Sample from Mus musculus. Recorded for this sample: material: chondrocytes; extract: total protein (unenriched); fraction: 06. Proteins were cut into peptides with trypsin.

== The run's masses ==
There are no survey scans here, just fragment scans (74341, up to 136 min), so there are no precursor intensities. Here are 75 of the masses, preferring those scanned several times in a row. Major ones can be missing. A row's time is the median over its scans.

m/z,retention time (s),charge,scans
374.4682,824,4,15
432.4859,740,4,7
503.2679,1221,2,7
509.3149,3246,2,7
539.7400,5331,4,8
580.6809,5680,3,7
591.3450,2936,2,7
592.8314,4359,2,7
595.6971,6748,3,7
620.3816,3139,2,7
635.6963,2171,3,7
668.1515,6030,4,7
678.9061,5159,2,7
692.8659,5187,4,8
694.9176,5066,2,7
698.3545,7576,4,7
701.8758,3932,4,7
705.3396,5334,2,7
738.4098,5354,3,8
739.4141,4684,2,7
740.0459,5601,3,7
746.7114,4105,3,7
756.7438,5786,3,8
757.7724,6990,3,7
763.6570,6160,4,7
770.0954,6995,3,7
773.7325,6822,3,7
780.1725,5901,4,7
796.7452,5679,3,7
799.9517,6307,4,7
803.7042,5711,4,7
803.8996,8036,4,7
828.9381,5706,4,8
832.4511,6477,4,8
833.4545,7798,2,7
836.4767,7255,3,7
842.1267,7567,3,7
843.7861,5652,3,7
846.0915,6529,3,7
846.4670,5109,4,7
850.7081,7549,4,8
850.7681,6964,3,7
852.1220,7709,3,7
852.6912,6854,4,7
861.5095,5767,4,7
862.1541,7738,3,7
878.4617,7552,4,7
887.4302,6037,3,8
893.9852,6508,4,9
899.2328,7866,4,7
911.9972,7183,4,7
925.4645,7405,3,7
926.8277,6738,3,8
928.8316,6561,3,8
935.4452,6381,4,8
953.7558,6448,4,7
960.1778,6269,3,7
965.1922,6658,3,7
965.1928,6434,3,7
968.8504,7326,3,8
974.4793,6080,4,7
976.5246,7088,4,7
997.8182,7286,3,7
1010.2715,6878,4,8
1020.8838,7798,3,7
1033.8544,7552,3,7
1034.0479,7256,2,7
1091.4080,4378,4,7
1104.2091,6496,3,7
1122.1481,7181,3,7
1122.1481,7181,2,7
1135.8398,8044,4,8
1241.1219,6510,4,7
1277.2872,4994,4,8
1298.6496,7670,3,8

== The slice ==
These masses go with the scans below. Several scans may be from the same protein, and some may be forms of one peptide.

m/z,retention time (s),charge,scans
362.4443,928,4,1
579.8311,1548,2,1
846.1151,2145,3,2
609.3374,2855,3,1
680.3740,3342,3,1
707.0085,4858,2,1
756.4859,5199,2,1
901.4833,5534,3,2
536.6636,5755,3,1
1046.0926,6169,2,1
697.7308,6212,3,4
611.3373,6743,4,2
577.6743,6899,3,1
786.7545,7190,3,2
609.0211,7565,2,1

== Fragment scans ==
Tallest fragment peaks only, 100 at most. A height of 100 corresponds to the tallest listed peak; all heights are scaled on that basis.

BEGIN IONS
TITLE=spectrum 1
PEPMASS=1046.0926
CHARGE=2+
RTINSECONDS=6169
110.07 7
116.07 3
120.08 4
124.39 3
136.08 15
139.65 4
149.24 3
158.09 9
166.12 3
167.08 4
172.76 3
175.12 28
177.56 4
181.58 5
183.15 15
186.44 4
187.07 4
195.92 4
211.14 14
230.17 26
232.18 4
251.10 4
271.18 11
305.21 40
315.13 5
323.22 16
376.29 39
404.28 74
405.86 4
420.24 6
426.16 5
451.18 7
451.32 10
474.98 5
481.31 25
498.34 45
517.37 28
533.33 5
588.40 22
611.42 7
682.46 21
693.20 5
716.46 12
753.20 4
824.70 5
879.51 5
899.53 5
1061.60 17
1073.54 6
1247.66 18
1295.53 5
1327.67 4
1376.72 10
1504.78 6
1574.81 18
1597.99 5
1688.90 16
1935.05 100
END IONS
Marked peaks: 136.08: immonium Y | 158.09: y1-NH3 | 175.12: y1 | 183.15: internal-IP-CO | 187.07: internal-GE | 211.14: internal-IP | 251.10: internal-YS | 271.18: y2-NH3 | 305.21: tag ion | 315.13: internal-QGE | 376.29: a1 | 404.28: b1 | 451.18: internal-YSEA | 481.31: y4-NH3 | 498.34: y4 | 517.37: b2 | 588.40: b3 | 611.42: y5 | 682.46: y6 | 716.46: b4 | 1061.60: y9 | 1247.66: y11 | 1574.81: y14
Top candidate: (+304.21)-VLAQQGEYSEAIPILR (almost certain)
From: Peptidyl-prolyl cis-trans isomerase FKBP8 (Fkbp8, O35465)

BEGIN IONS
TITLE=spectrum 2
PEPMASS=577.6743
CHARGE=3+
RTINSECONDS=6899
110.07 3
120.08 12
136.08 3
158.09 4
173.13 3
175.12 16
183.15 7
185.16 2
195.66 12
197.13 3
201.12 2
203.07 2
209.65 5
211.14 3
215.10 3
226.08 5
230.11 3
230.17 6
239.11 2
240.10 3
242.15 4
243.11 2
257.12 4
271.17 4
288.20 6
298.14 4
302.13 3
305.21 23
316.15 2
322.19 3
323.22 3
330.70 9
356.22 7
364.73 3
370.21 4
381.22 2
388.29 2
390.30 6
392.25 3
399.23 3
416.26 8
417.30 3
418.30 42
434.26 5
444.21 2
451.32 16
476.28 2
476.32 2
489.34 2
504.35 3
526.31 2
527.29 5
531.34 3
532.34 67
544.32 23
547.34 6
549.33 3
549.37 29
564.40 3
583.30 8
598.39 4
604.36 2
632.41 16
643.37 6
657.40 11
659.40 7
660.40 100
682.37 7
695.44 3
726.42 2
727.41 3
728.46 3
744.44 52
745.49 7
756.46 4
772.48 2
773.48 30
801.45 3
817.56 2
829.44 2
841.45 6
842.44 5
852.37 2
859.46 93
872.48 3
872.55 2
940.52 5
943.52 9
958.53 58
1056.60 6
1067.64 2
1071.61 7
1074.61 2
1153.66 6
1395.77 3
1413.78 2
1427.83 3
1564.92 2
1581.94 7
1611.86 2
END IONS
Marked peaks: 158.09: y1-NH3 | 173.13: internal-SL-CO | 175.12: y1 | 201.12: internal-SL | 203.07: internal-DS | 215.10: internal-VD | 242.15: internal-QL | 243.11: internal-NQ | 257.12: internal-QQ | 271.17: y2-NH3 | 288.20: y2 | 298.14: internal-DSL-H2O | 302.13: internal-VDS | 305.21: tag ion | 316.15: internal-DSL | 370.21: internal-LQQ | 390.30: a1 | 399.23: y3-NH3 | 416.26: y3 | 418.30: b1 | 444.21: internal-DSLQ | 504.35: a2 | 526.31: y4-H2O | 527.29: y4-NH3 | 532.34: b2 | 544.32: y4 | 632.41: a3 | 643.37: b3-NH3 | 657.40: y5 | 660.40: b3 | 726.42: y6-H2O | 727.41: y6-NH3 | 744.44: y6 | 745.49: a4 | 756.46: b4-NH3 | 773.48: b4 | 841.45: y7-H2O | 842.44: y7-NH3 | 859.46: y7 | 872.55: b5 | 940.52: y8-H2O | 958.53: y8 | 1056.60: b7-H2O | 1071.61: y9 | 1074.61: b7
Top candidate: (+304.21)-LNQLVDSLQQLR (almost certain)
From: Nuclear pore complex protein Nup214 (Nup214, Q80U93)

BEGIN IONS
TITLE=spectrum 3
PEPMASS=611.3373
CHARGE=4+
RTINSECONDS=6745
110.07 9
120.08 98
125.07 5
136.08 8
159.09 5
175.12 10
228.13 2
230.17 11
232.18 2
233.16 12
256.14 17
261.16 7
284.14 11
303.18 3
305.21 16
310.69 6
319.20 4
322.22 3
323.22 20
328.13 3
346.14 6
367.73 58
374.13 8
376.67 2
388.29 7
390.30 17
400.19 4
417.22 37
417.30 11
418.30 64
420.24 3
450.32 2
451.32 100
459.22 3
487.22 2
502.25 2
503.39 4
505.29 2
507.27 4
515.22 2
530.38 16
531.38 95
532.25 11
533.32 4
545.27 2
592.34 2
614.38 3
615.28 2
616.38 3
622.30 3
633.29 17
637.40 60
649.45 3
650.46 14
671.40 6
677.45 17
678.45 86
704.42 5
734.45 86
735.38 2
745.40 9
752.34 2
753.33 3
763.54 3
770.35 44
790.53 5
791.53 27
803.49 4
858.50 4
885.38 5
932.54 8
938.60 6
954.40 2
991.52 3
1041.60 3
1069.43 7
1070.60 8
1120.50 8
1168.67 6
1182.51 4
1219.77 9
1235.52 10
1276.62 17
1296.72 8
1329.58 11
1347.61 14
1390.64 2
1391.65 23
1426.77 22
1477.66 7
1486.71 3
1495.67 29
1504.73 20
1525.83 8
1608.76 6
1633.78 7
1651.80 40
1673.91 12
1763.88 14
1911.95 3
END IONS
Marked peaks: -
Top candidate: no confident match

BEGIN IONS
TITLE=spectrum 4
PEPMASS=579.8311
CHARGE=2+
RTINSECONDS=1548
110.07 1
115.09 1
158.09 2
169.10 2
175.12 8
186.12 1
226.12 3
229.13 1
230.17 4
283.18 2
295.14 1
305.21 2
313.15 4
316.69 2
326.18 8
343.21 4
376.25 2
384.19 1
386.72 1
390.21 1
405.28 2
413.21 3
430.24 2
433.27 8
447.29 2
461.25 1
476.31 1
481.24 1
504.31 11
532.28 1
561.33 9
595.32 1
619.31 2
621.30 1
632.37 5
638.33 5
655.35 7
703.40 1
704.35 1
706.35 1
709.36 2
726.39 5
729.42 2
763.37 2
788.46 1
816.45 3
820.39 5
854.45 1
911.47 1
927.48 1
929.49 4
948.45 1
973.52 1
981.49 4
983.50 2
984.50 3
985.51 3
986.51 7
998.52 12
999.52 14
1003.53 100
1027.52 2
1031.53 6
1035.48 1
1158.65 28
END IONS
Marked peaks: 158.09: y1-NH3 | 175.12: y1 | 229.13: y2-NH3 | 305.21: tag ion | 376.25: b1 | 413.21: y4-NH3 | 430.24: y4 | 447.29: b2 | 476.31: a3 | 504.31: b3 | 561.33: b4 | 632.37: b5 | 638.33: y7-NH3 | 655.35: y7 | 729.42: b6 | 1158.65: precursor
Top candidate: (+304.21)-AAGGAPPSAR (highly likely); or (+304.21)-AAGGAPSPAR (less likely)
From: Plexin-D1 (Plxnd1, Q3UH93)

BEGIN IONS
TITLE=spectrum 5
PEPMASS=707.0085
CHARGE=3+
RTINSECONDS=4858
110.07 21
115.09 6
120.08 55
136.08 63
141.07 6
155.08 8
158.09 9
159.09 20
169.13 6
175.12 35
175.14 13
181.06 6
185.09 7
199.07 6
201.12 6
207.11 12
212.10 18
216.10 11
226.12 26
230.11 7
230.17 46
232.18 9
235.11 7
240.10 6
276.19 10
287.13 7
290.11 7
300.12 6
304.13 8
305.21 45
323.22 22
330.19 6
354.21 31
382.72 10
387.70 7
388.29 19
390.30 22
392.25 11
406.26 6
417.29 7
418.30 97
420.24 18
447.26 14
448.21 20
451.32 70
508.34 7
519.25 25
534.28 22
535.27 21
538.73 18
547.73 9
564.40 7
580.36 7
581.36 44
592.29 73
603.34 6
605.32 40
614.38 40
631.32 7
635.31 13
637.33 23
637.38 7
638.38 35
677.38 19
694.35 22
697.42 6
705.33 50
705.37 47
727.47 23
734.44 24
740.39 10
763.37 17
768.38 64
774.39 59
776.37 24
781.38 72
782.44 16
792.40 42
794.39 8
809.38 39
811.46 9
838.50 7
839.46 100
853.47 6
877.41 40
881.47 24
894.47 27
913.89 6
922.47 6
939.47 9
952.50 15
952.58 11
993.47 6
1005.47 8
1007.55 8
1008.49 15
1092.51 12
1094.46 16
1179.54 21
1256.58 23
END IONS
Marked peaks: 120.08: immonium F | 158.09: y1-NH3 | 159.09: immonium W | 175.12: y1 | 216.10: y4-NH3^2 | 287.13: y2-NH3 | 305.21: tag ion | 392.25: a1 | 420.24: b1 | 448.21: y4 | 519.25: y5 | 535.27: b2 | 592.29: b3 | 677.38: a4 | 705.33: y6 | 705.37: b4 | 774.39: b5-H2O | 776.37: y7 | 792.40: b5 | 877.41: y8 | 939.47: b6 | 1005.47: y9 | 1008.49: b7-H2O | 1092.51: y10 | 1179.54: y11
Top candidate: (+304.21)-DDGISFSSQTAWAGSER as its M+1 isotope (almost certain)
From: Eukaryotic translation initiation factor 2 subunit 2 (Eif2s2, Q99L45)

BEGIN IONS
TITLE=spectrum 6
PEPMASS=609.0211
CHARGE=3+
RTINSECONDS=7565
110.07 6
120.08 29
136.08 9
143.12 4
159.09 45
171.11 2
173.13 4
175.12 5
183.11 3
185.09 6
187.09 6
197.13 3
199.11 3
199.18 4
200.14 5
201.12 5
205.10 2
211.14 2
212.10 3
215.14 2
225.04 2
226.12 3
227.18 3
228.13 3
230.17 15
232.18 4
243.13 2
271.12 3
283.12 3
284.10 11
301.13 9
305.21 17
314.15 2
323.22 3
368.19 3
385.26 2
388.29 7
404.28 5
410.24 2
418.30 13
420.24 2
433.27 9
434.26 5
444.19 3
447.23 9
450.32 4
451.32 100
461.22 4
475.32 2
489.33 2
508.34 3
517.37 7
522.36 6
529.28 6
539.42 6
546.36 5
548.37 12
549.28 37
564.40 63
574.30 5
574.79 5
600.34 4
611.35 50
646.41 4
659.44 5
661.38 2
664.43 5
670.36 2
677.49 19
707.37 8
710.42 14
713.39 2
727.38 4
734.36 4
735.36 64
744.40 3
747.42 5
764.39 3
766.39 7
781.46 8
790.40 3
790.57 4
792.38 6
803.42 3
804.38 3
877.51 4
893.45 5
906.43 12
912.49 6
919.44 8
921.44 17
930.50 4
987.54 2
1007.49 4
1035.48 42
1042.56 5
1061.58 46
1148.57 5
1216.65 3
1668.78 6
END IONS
Marked peaks: 159.09: immonium W | 199.18: internal-LL-CO | 200.14: internal-NL-CO | 227.18: internal-LL | 228.13: internal-NL | 301.13: internal-WN | 305.21: tag ion | 434.26: b1 | 451.32: y1 | 549.28: b2 | 564.40: y2 | 677.49: y3 | 707.37: a3 | 735.36: b3 | 790.57: y4 | 893.45: a4 | 921.44: b4 | 1007.49: a5 | 1035.48: b5 | 1148.57: b6
Top candidate: (+304.21)-EDWWNLLLK(+304.21) (almost certain)
From: General transcription factor IIIC, polypeptide 3 (Gtf3c3, Q3TMP1)

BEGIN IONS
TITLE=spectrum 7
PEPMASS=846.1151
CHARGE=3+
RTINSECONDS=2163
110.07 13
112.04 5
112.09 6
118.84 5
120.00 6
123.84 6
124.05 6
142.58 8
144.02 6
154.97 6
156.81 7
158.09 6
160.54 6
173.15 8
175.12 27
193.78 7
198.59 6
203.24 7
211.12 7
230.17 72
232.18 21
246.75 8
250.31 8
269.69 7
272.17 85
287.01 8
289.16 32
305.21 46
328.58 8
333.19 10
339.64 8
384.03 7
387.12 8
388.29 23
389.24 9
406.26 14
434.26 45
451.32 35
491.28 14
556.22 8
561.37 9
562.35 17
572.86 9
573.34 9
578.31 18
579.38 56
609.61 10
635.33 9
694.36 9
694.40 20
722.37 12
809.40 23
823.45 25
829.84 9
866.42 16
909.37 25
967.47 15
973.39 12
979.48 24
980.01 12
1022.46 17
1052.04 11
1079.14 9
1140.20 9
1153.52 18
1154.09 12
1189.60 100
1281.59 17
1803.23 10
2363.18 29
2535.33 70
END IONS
Marked peaks: 305.21: tag ion | 406.26: a1 | 434.26: b1 | 451.32: y1 | 491.28: b2 | 561.37: y2-H2O | 562.35: y2-NH3 | 578.31: b3 | 579.38: y2 | 635.33: b4 | 694.36: a5 | 694.40: y3 | 722.37: b5 | 809.40: b6 | 823.45: y4 | 866.42: b7 | 967.47: b8 | 979.48: b14^2 | 980.01: y13^2 | 1052.04: y15^2 | 1153.52: b10 | 1281.59: b11
Top candidate: (+304.21)-EGSGSSGTGEQK(+304.21)EDQK(+304.21) (almost certain)
From: Stress-70 protein, mitochondrial (Hspa9, P38647)

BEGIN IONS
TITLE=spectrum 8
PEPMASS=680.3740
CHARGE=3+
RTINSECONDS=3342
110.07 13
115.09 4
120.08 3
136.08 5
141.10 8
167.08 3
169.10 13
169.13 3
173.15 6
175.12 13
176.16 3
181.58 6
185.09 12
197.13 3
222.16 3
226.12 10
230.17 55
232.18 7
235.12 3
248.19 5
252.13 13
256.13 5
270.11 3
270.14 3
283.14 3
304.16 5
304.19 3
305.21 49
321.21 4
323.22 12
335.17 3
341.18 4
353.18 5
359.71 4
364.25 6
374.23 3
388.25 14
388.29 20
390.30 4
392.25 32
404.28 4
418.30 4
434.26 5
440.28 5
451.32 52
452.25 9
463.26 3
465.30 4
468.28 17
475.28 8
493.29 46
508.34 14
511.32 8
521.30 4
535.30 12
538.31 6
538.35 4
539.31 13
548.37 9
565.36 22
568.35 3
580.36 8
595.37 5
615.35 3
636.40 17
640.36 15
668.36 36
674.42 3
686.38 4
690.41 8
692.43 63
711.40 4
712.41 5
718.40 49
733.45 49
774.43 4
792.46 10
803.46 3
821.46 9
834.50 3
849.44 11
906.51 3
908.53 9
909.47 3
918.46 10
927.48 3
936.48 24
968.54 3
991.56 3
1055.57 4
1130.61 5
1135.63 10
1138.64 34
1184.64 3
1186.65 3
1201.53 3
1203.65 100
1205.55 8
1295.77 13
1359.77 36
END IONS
Marked peaks: 252.13: internal-PAT-H2O | 270.14: internal-PAT | 283.14: internal-PAN | 305.21: tag ion | 364.25: a1 | 392.25: b1 | 451.32: y1 | 465.30: a2 | 468.28: y6^2 | 475.28: b2-H2O | 493.29: b2 | 565.36: y2 | 636.40: y3 | 690.41: a4 | 718.40: b4 | 733.45: y4 | 834.50: y5 | 849.44: b5 | 918.46: b6-H2O | 936.48: b6
Top candidate: (+304.21)-STPQMSPATTPANK(+304.21) (almost certain)
From: GTPase-activating protein and VPS9 domain-containing protein 1 (Gapvd1, Q6PAR5)

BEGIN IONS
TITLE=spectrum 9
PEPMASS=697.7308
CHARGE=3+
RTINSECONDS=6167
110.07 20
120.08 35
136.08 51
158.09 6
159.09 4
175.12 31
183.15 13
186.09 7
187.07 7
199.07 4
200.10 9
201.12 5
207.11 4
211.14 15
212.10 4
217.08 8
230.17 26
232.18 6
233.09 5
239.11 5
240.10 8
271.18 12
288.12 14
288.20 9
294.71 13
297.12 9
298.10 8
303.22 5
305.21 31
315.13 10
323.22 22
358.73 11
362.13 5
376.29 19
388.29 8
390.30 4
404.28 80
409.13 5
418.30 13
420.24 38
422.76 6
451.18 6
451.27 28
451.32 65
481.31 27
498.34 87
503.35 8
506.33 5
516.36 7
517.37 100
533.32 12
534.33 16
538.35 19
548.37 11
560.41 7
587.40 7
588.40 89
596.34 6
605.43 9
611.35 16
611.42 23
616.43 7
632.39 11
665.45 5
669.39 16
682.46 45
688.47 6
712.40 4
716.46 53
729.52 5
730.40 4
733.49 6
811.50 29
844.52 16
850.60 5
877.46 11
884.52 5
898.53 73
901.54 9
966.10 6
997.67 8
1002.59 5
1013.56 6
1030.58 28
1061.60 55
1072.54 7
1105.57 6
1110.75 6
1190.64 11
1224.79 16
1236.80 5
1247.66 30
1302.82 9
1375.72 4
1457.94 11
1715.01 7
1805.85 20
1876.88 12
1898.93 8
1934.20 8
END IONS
Same neutral mass as scan 1, at another charge and at about the same time. The peaks in common include scan 1's b3, b4, y1, y4, y5, y6, y9 and y11.
Marked peaks: 136.08: immonium Y | 158.09: y1-NH3 | 175.12: y1 | 183.15: internal-IP-CO | 186.09: internal-QG | 187.07: internal-GE | 199.07: internal-SE-H2O | 200.10: internal-AQ | 211.14: internal-IP | 217.08: internal-SE | 271.18: y2-NH3 | 288.12: internal-SEA | 288.20: y2 | 297.12: internal-QGE-H2O | 305.21: tag ion | 315.13: internal-QGE | 376.29: a1 | 404.28: b1 | 451.18: internal-YSEA | 481.31: y4-NH3 | 498.34: y4 | 517.37: b2 | 560.41: a3 | 588.40: b3 | 611.42: y5 | 682.46: y6 | 688.47: a4 | 716.46: b4 | 811.50: y7 | 844.52: b5 | 884.52: b6-NH3 | 898.53: y8 | 901.54: b6 | 1002.59: a7 | 1013.56: b7-NH3 | 1030.58: b7 | 1061.60: y9 | 1190.64: y10 | 1247.66: y11 | 1375.72: y12
Top candidate: (+304.21)-VLAQQGEYSEAIPILR (almost certain)
From: Peptidyl-prolyl cis-trans isomerase FKBP8 (Fkbp8, O35465)

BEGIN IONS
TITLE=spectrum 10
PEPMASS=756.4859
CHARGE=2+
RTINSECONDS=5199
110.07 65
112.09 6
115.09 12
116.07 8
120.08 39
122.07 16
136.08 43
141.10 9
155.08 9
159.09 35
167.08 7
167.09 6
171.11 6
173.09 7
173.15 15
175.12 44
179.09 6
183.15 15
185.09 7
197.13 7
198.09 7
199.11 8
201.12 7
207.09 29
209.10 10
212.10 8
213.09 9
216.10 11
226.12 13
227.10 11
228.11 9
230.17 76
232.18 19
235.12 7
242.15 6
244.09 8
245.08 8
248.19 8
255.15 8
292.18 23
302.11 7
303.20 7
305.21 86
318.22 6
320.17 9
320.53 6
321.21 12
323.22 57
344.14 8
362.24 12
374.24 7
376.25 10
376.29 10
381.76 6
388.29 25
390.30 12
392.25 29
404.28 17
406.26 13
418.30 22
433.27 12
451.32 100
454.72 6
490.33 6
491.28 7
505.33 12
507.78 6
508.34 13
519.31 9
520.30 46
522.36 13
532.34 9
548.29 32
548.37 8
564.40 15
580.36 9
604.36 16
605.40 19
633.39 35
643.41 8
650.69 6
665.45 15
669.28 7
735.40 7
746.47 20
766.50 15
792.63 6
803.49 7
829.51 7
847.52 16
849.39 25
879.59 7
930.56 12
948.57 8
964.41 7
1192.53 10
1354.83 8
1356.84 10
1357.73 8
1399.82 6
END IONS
Marked peaks: 305.21: tag ion | 392.25: b1 | 451.32: y1 | 520.30: b2 | 564.40: y2 | 605.40: a3 | 633.39: b3 | 665.45: y3 | 746.47: b4 | 766.50: y4 | 829.51: b5-H2O | 847.52: b5 | 879.59: y5 | 930.56: b6-H2O | 948.57: b6
Top candidate: (+304.21)-SQILTTLK(+304.21) (almost certain)
From: DNA fragmentation factor subunit alpha (Dffa, O54786)

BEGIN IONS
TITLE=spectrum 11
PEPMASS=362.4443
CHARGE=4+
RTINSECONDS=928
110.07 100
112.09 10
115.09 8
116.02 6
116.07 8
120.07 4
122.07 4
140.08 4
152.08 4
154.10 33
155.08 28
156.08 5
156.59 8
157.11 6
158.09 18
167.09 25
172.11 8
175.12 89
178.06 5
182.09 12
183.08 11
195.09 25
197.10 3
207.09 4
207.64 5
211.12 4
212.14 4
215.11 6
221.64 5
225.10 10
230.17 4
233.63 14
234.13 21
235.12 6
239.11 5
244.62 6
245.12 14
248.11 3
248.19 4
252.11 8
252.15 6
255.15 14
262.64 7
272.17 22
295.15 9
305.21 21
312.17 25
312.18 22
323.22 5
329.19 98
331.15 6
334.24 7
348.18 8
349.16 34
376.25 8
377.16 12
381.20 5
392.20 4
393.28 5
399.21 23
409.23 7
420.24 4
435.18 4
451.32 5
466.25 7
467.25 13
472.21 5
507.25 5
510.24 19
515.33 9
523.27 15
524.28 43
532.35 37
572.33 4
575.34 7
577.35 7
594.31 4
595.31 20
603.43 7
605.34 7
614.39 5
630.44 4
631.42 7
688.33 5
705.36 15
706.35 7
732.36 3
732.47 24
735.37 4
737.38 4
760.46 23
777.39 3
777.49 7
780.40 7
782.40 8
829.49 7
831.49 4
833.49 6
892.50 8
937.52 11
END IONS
Marked peaks: 110.07: immonium H | 112.09: immonium R-NH3 | 156.59: y2^2 | 157.11: y1-H2O | 158.09: y1-NH3 | 175.12: y1 | 295.15: y2-NH3 | 305.21: tag ion | 312.18: y2 | 376.25: b1 | 381.20: y3-H2O | 399.21: y3 | 510.24: y4-NH3 | 515.33: b2-NH3 | 532.35: b2 | 603.43: a3 | 614.39: b3-NH3 | 631.42: b3 | 732.47: a4 | 760.46: b4
Top candidate: (+304.21)-ARVEC(+57.02)QSHR (almost certain)
From: Proteasome subunit alpha type-7 (Psma7, Q9Z2U0)

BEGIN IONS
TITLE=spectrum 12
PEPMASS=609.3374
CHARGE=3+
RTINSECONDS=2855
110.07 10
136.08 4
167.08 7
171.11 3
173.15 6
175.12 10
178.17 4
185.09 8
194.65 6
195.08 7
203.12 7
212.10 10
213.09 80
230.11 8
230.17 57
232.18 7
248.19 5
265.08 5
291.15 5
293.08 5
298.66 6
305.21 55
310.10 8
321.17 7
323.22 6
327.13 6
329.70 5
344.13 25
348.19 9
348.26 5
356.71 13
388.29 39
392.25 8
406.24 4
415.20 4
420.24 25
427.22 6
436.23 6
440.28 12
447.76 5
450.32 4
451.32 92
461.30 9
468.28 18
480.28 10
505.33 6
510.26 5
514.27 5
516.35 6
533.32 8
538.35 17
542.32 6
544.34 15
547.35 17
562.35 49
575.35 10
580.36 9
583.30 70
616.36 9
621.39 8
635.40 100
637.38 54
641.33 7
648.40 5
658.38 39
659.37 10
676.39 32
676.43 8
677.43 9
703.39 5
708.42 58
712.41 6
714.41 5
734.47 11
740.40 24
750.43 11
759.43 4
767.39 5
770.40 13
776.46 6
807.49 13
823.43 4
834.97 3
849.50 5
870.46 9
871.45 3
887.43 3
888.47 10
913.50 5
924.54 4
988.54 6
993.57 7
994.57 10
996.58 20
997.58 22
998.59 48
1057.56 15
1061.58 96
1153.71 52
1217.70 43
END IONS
Marked peaks: 305.21: tag ion | 327.13: internal-NPD | 329.70: b3-H2O^2 | 344.13: internal-PDM | 436.23: b5-NH3^2 | 451.32: y1 | 510.26: b6^2 | 544.34: b2-H2O | 562.35: b2 | 580.36: y2 | 637.38: y3 | 648.40: a3 | 658.38: b3-H2O | 659.37: b3-NH3 | 676.39: b3 | 708.42: y4 | 759.43: internal-K(+304.21)NPD | 807.49: y5 | 870.46: b5-H2O | 871.45: b5-NH3 | 888.47: b5 | 913.50: precursor^2
Top candidate: EK(+304.21)NPDMVAGEK(+304.21) (almost certain)
From: Eukaryotic translation initiation factor 2 subunit 2 (Eif2s2, Q99L45)

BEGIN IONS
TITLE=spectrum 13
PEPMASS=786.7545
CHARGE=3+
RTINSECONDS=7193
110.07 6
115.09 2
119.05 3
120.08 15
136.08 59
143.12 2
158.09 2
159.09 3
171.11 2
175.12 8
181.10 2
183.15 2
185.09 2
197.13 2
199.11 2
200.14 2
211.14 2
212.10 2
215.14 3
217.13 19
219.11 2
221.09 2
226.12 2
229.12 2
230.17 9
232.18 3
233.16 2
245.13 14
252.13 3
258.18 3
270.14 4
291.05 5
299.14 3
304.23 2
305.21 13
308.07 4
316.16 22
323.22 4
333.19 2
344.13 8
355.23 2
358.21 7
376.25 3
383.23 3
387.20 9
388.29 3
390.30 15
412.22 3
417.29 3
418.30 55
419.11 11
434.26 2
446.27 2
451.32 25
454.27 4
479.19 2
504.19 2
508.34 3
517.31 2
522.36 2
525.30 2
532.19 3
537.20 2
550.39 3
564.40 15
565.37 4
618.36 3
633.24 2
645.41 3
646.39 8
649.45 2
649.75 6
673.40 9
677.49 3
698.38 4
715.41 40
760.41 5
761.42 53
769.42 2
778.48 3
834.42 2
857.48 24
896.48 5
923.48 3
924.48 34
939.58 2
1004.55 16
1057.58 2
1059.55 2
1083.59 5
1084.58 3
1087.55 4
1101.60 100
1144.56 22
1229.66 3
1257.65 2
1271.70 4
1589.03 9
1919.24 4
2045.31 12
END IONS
Marked peaks: 120.08: immonium F | 136.08: immonium Y | 143.12: internal-GI-CO | 158.09: y1-NH3 | 171.11: internal-GI | 175.12: y1 | 181.10: internal-PT-H2O | 183.15: internal-IP-CO | 199.11: internal-PT | 211.14: internal-IP | 217.13: internal-PF-CO | 219.11: internal-FA | 221.09: internal-YG | 245.13: internal-PF | 252.13: internal-APT-H2O | 270.14: internal-APT | 305.21: tag ion | 316.16: y3-NH3 | 333.19: y3 | 344.13: internal-PMD | 358.21: y7^2 | 383.23: internal-PTAL | 387.20: internal-PFAA | 390.30: a1 | 418.30: b1 | 446.27: y4 | 454.27: internal-PTALA | 517.31: y5 | 618.36: y6 | 646.39: b3 | 698.38: y7-NH3 | 715.41: y7 | 761.42: b4 | 769.42: y8-NH3 | 857.48: y9 | 896.48: a5 | 924.48: b5 | 1004.55: y10 | 1059.55: a6 | 1083.59: y11-H2O | 1084.58: y11-NH3 | 1087.55: b6 | 1101.60: y11 | 1144.56: b7 | 1229.66: a8 | 1257.65: b8 | 1271.70: y13
Top candidate: (+304.21)-LPMDYYGIPFAAPTALASR (almost certain)
From: Ubiquitin-associated protein 2 (Ubap2, Q91VX2)

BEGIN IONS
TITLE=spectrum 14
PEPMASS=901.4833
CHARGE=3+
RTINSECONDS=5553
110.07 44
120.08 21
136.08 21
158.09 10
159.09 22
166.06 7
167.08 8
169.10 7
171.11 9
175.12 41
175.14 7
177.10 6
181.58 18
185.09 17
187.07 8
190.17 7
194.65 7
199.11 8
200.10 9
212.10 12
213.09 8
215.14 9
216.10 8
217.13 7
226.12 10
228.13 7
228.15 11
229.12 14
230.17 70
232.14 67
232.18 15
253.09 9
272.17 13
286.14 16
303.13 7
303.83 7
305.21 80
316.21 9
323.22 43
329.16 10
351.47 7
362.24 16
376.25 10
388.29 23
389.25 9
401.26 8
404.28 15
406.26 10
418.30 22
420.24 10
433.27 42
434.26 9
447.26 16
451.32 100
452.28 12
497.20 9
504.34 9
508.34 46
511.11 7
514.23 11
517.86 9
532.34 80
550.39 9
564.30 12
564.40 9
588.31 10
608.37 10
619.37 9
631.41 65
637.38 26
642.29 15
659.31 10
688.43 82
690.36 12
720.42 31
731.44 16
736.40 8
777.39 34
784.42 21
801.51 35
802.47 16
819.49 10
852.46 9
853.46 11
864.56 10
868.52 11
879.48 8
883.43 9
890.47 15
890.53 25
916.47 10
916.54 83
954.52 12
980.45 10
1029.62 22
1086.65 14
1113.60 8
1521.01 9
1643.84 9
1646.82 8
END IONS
Marked peaks: 286.14: internal-GID | 303.13: internal-TNS | 305.21: tag ion | 362.24: b1 | 433.27: b2 | 451.32: y1 | 504.34: a3 | 508.34: y2 | 532.34: b3 | 619.37: y3-H2O | 631.41: b4 | 637.38: y3 | 688.43: b5 | 720.42: y4-CH4SO | 784.42: y4 | 801.51: b6 | 819.49: y5-CH4SO | 890.53: y6-CH4SO | 916.54: b7 | 954.52: y6 | 1029.62: b8 | 1086.65: b9
Top candidate: (+304.21)-GAVVGIDLGTTNSC(+57.02)VAVM(+15.99)EGK(+304.21) (almost certain)
From: Stress-70 protein, mitochondrial (Hspa9, P38647)

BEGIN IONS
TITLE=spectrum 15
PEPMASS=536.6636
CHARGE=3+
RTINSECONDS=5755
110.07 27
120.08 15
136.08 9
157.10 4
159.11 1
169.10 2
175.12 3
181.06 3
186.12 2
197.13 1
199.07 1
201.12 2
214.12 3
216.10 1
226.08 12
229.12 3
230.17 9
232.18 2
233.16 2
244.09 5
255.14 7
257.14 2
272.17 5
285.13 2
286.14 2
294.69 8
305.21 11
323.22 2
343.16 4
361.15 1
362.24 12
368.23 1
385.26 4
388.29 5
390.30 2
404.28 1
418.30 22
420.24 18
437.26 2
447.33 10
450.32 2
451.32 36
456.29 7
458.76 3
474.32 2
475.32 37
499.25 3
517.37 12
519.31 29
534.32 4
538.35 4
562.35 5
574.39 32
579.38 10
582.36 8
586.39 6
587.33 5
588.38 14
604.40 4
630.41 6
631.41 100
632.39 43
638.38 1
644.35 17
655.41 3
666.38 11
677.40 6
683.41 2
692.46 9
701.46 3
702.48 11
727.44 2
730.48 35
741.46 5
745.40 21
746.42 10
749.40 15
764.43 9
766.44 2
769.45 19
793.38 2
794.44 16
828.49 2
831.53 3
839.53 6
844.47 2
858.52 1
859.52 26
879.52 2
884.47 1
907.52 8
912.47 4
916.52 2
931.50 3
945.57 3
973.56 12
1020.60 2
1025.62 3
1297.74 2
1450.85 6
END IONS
Marked peaks: 110.07: immonium H | 120.08: immonium F | 294.69: y2^2 | 305.21: tag ion | 420.24: b1 | 451.32: y1 | 519.31: b2 | 588.38: y2 | 638.38: a3 | 666.38: b3 | 701.46: y3 | 766.44: a4 | 794.44: b4 | 879.52: a5 | 907.52: b5 | 1020.60: b6
Top candidate: (+304.21)-DVFQLIHK(+304.21) (highly likely)
From: Vacuolar protein sorting-associated protein 41 homolog (Vps41, Q5KU39)
Likely co-fragmented peptide: (+304.21)-DVLHFLQK(+304.21) (3+, m/z 536.66): 579.38: y2 | 632.39: b3 | 692.46: y3 | 769.45: b4 | 839.53: y4 | 916.52: b5

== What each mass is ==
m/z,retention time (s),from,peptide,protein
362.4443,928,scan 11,(+304.21)-ARVEC(+57.02)QSHR,Psma7
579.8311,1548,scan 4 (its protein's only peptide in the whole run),(+304.21)-AAGGAPPSAR,Plxnd1 (rests on one peptide)
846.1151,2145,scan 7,(+304.21)-EGSGSSGTGEQK(+304.21)EDQK(+304.21),Hspa9
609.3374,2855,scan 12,EK(+304.21)NPDMVAGEK(+304.21),Eif2s2
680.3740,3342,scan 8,(+304.21)-STPQMSPATTPANK(+304.21),Gapvd1
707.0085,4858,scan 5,(+304.21)-DDGISFSSQTAWAGSER as its M+1 isotope,Eif2s2
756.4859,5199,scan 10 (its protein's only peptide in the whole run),(+304.21)-SQILTTLK(+304.21),Dffa (rests on one peptide)
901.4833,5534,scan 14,(+304.21)-GAVVGIDLGTTNSC(+57.02)VAVM(+15.99)EGK(+304.21),Hspa9
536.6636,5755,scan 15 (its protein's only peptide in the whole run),(+304.21)-DVFQLIHK(+304.21),Vps41 (rests on one peptide)
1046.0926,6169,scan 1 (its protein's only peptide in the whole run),(+304.21)-VLAQQGEYSEAIPILR,Fkbp8 (rests on one peptide)
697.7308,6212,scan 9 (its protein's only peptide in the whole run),(+304.21)-VLAQQGEYSEAIPILR,Fkbp8 (rests on one peptide)
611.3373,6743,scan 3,no label,-
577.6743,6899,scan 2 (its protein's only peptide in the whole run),(+304.21)-LNQLVDSLQQLR,Nup214 (rests on one peptide)
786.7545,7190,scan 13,(+304.21)-LPMDYYGIPFAAPTALASR,Ubap2
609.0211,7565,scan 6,(+304.21)-EDWWNLLLK(+304.21),Gtf3c3

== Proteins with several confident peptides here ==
- Scans 5 and 12: 2 peptides of Eukaryotic translation initiation factor 2 subunit 2 (Eif2s2, Q99L45). These scans cover residues 154-170 and 187-197 of its 331 residues.
- Scans 7 and 14: 2 peptides of Stress-70 protein, mitochondrial (Hspa9, P38647). These scans cover residues 53-73 and 660-675 of its 679 residues.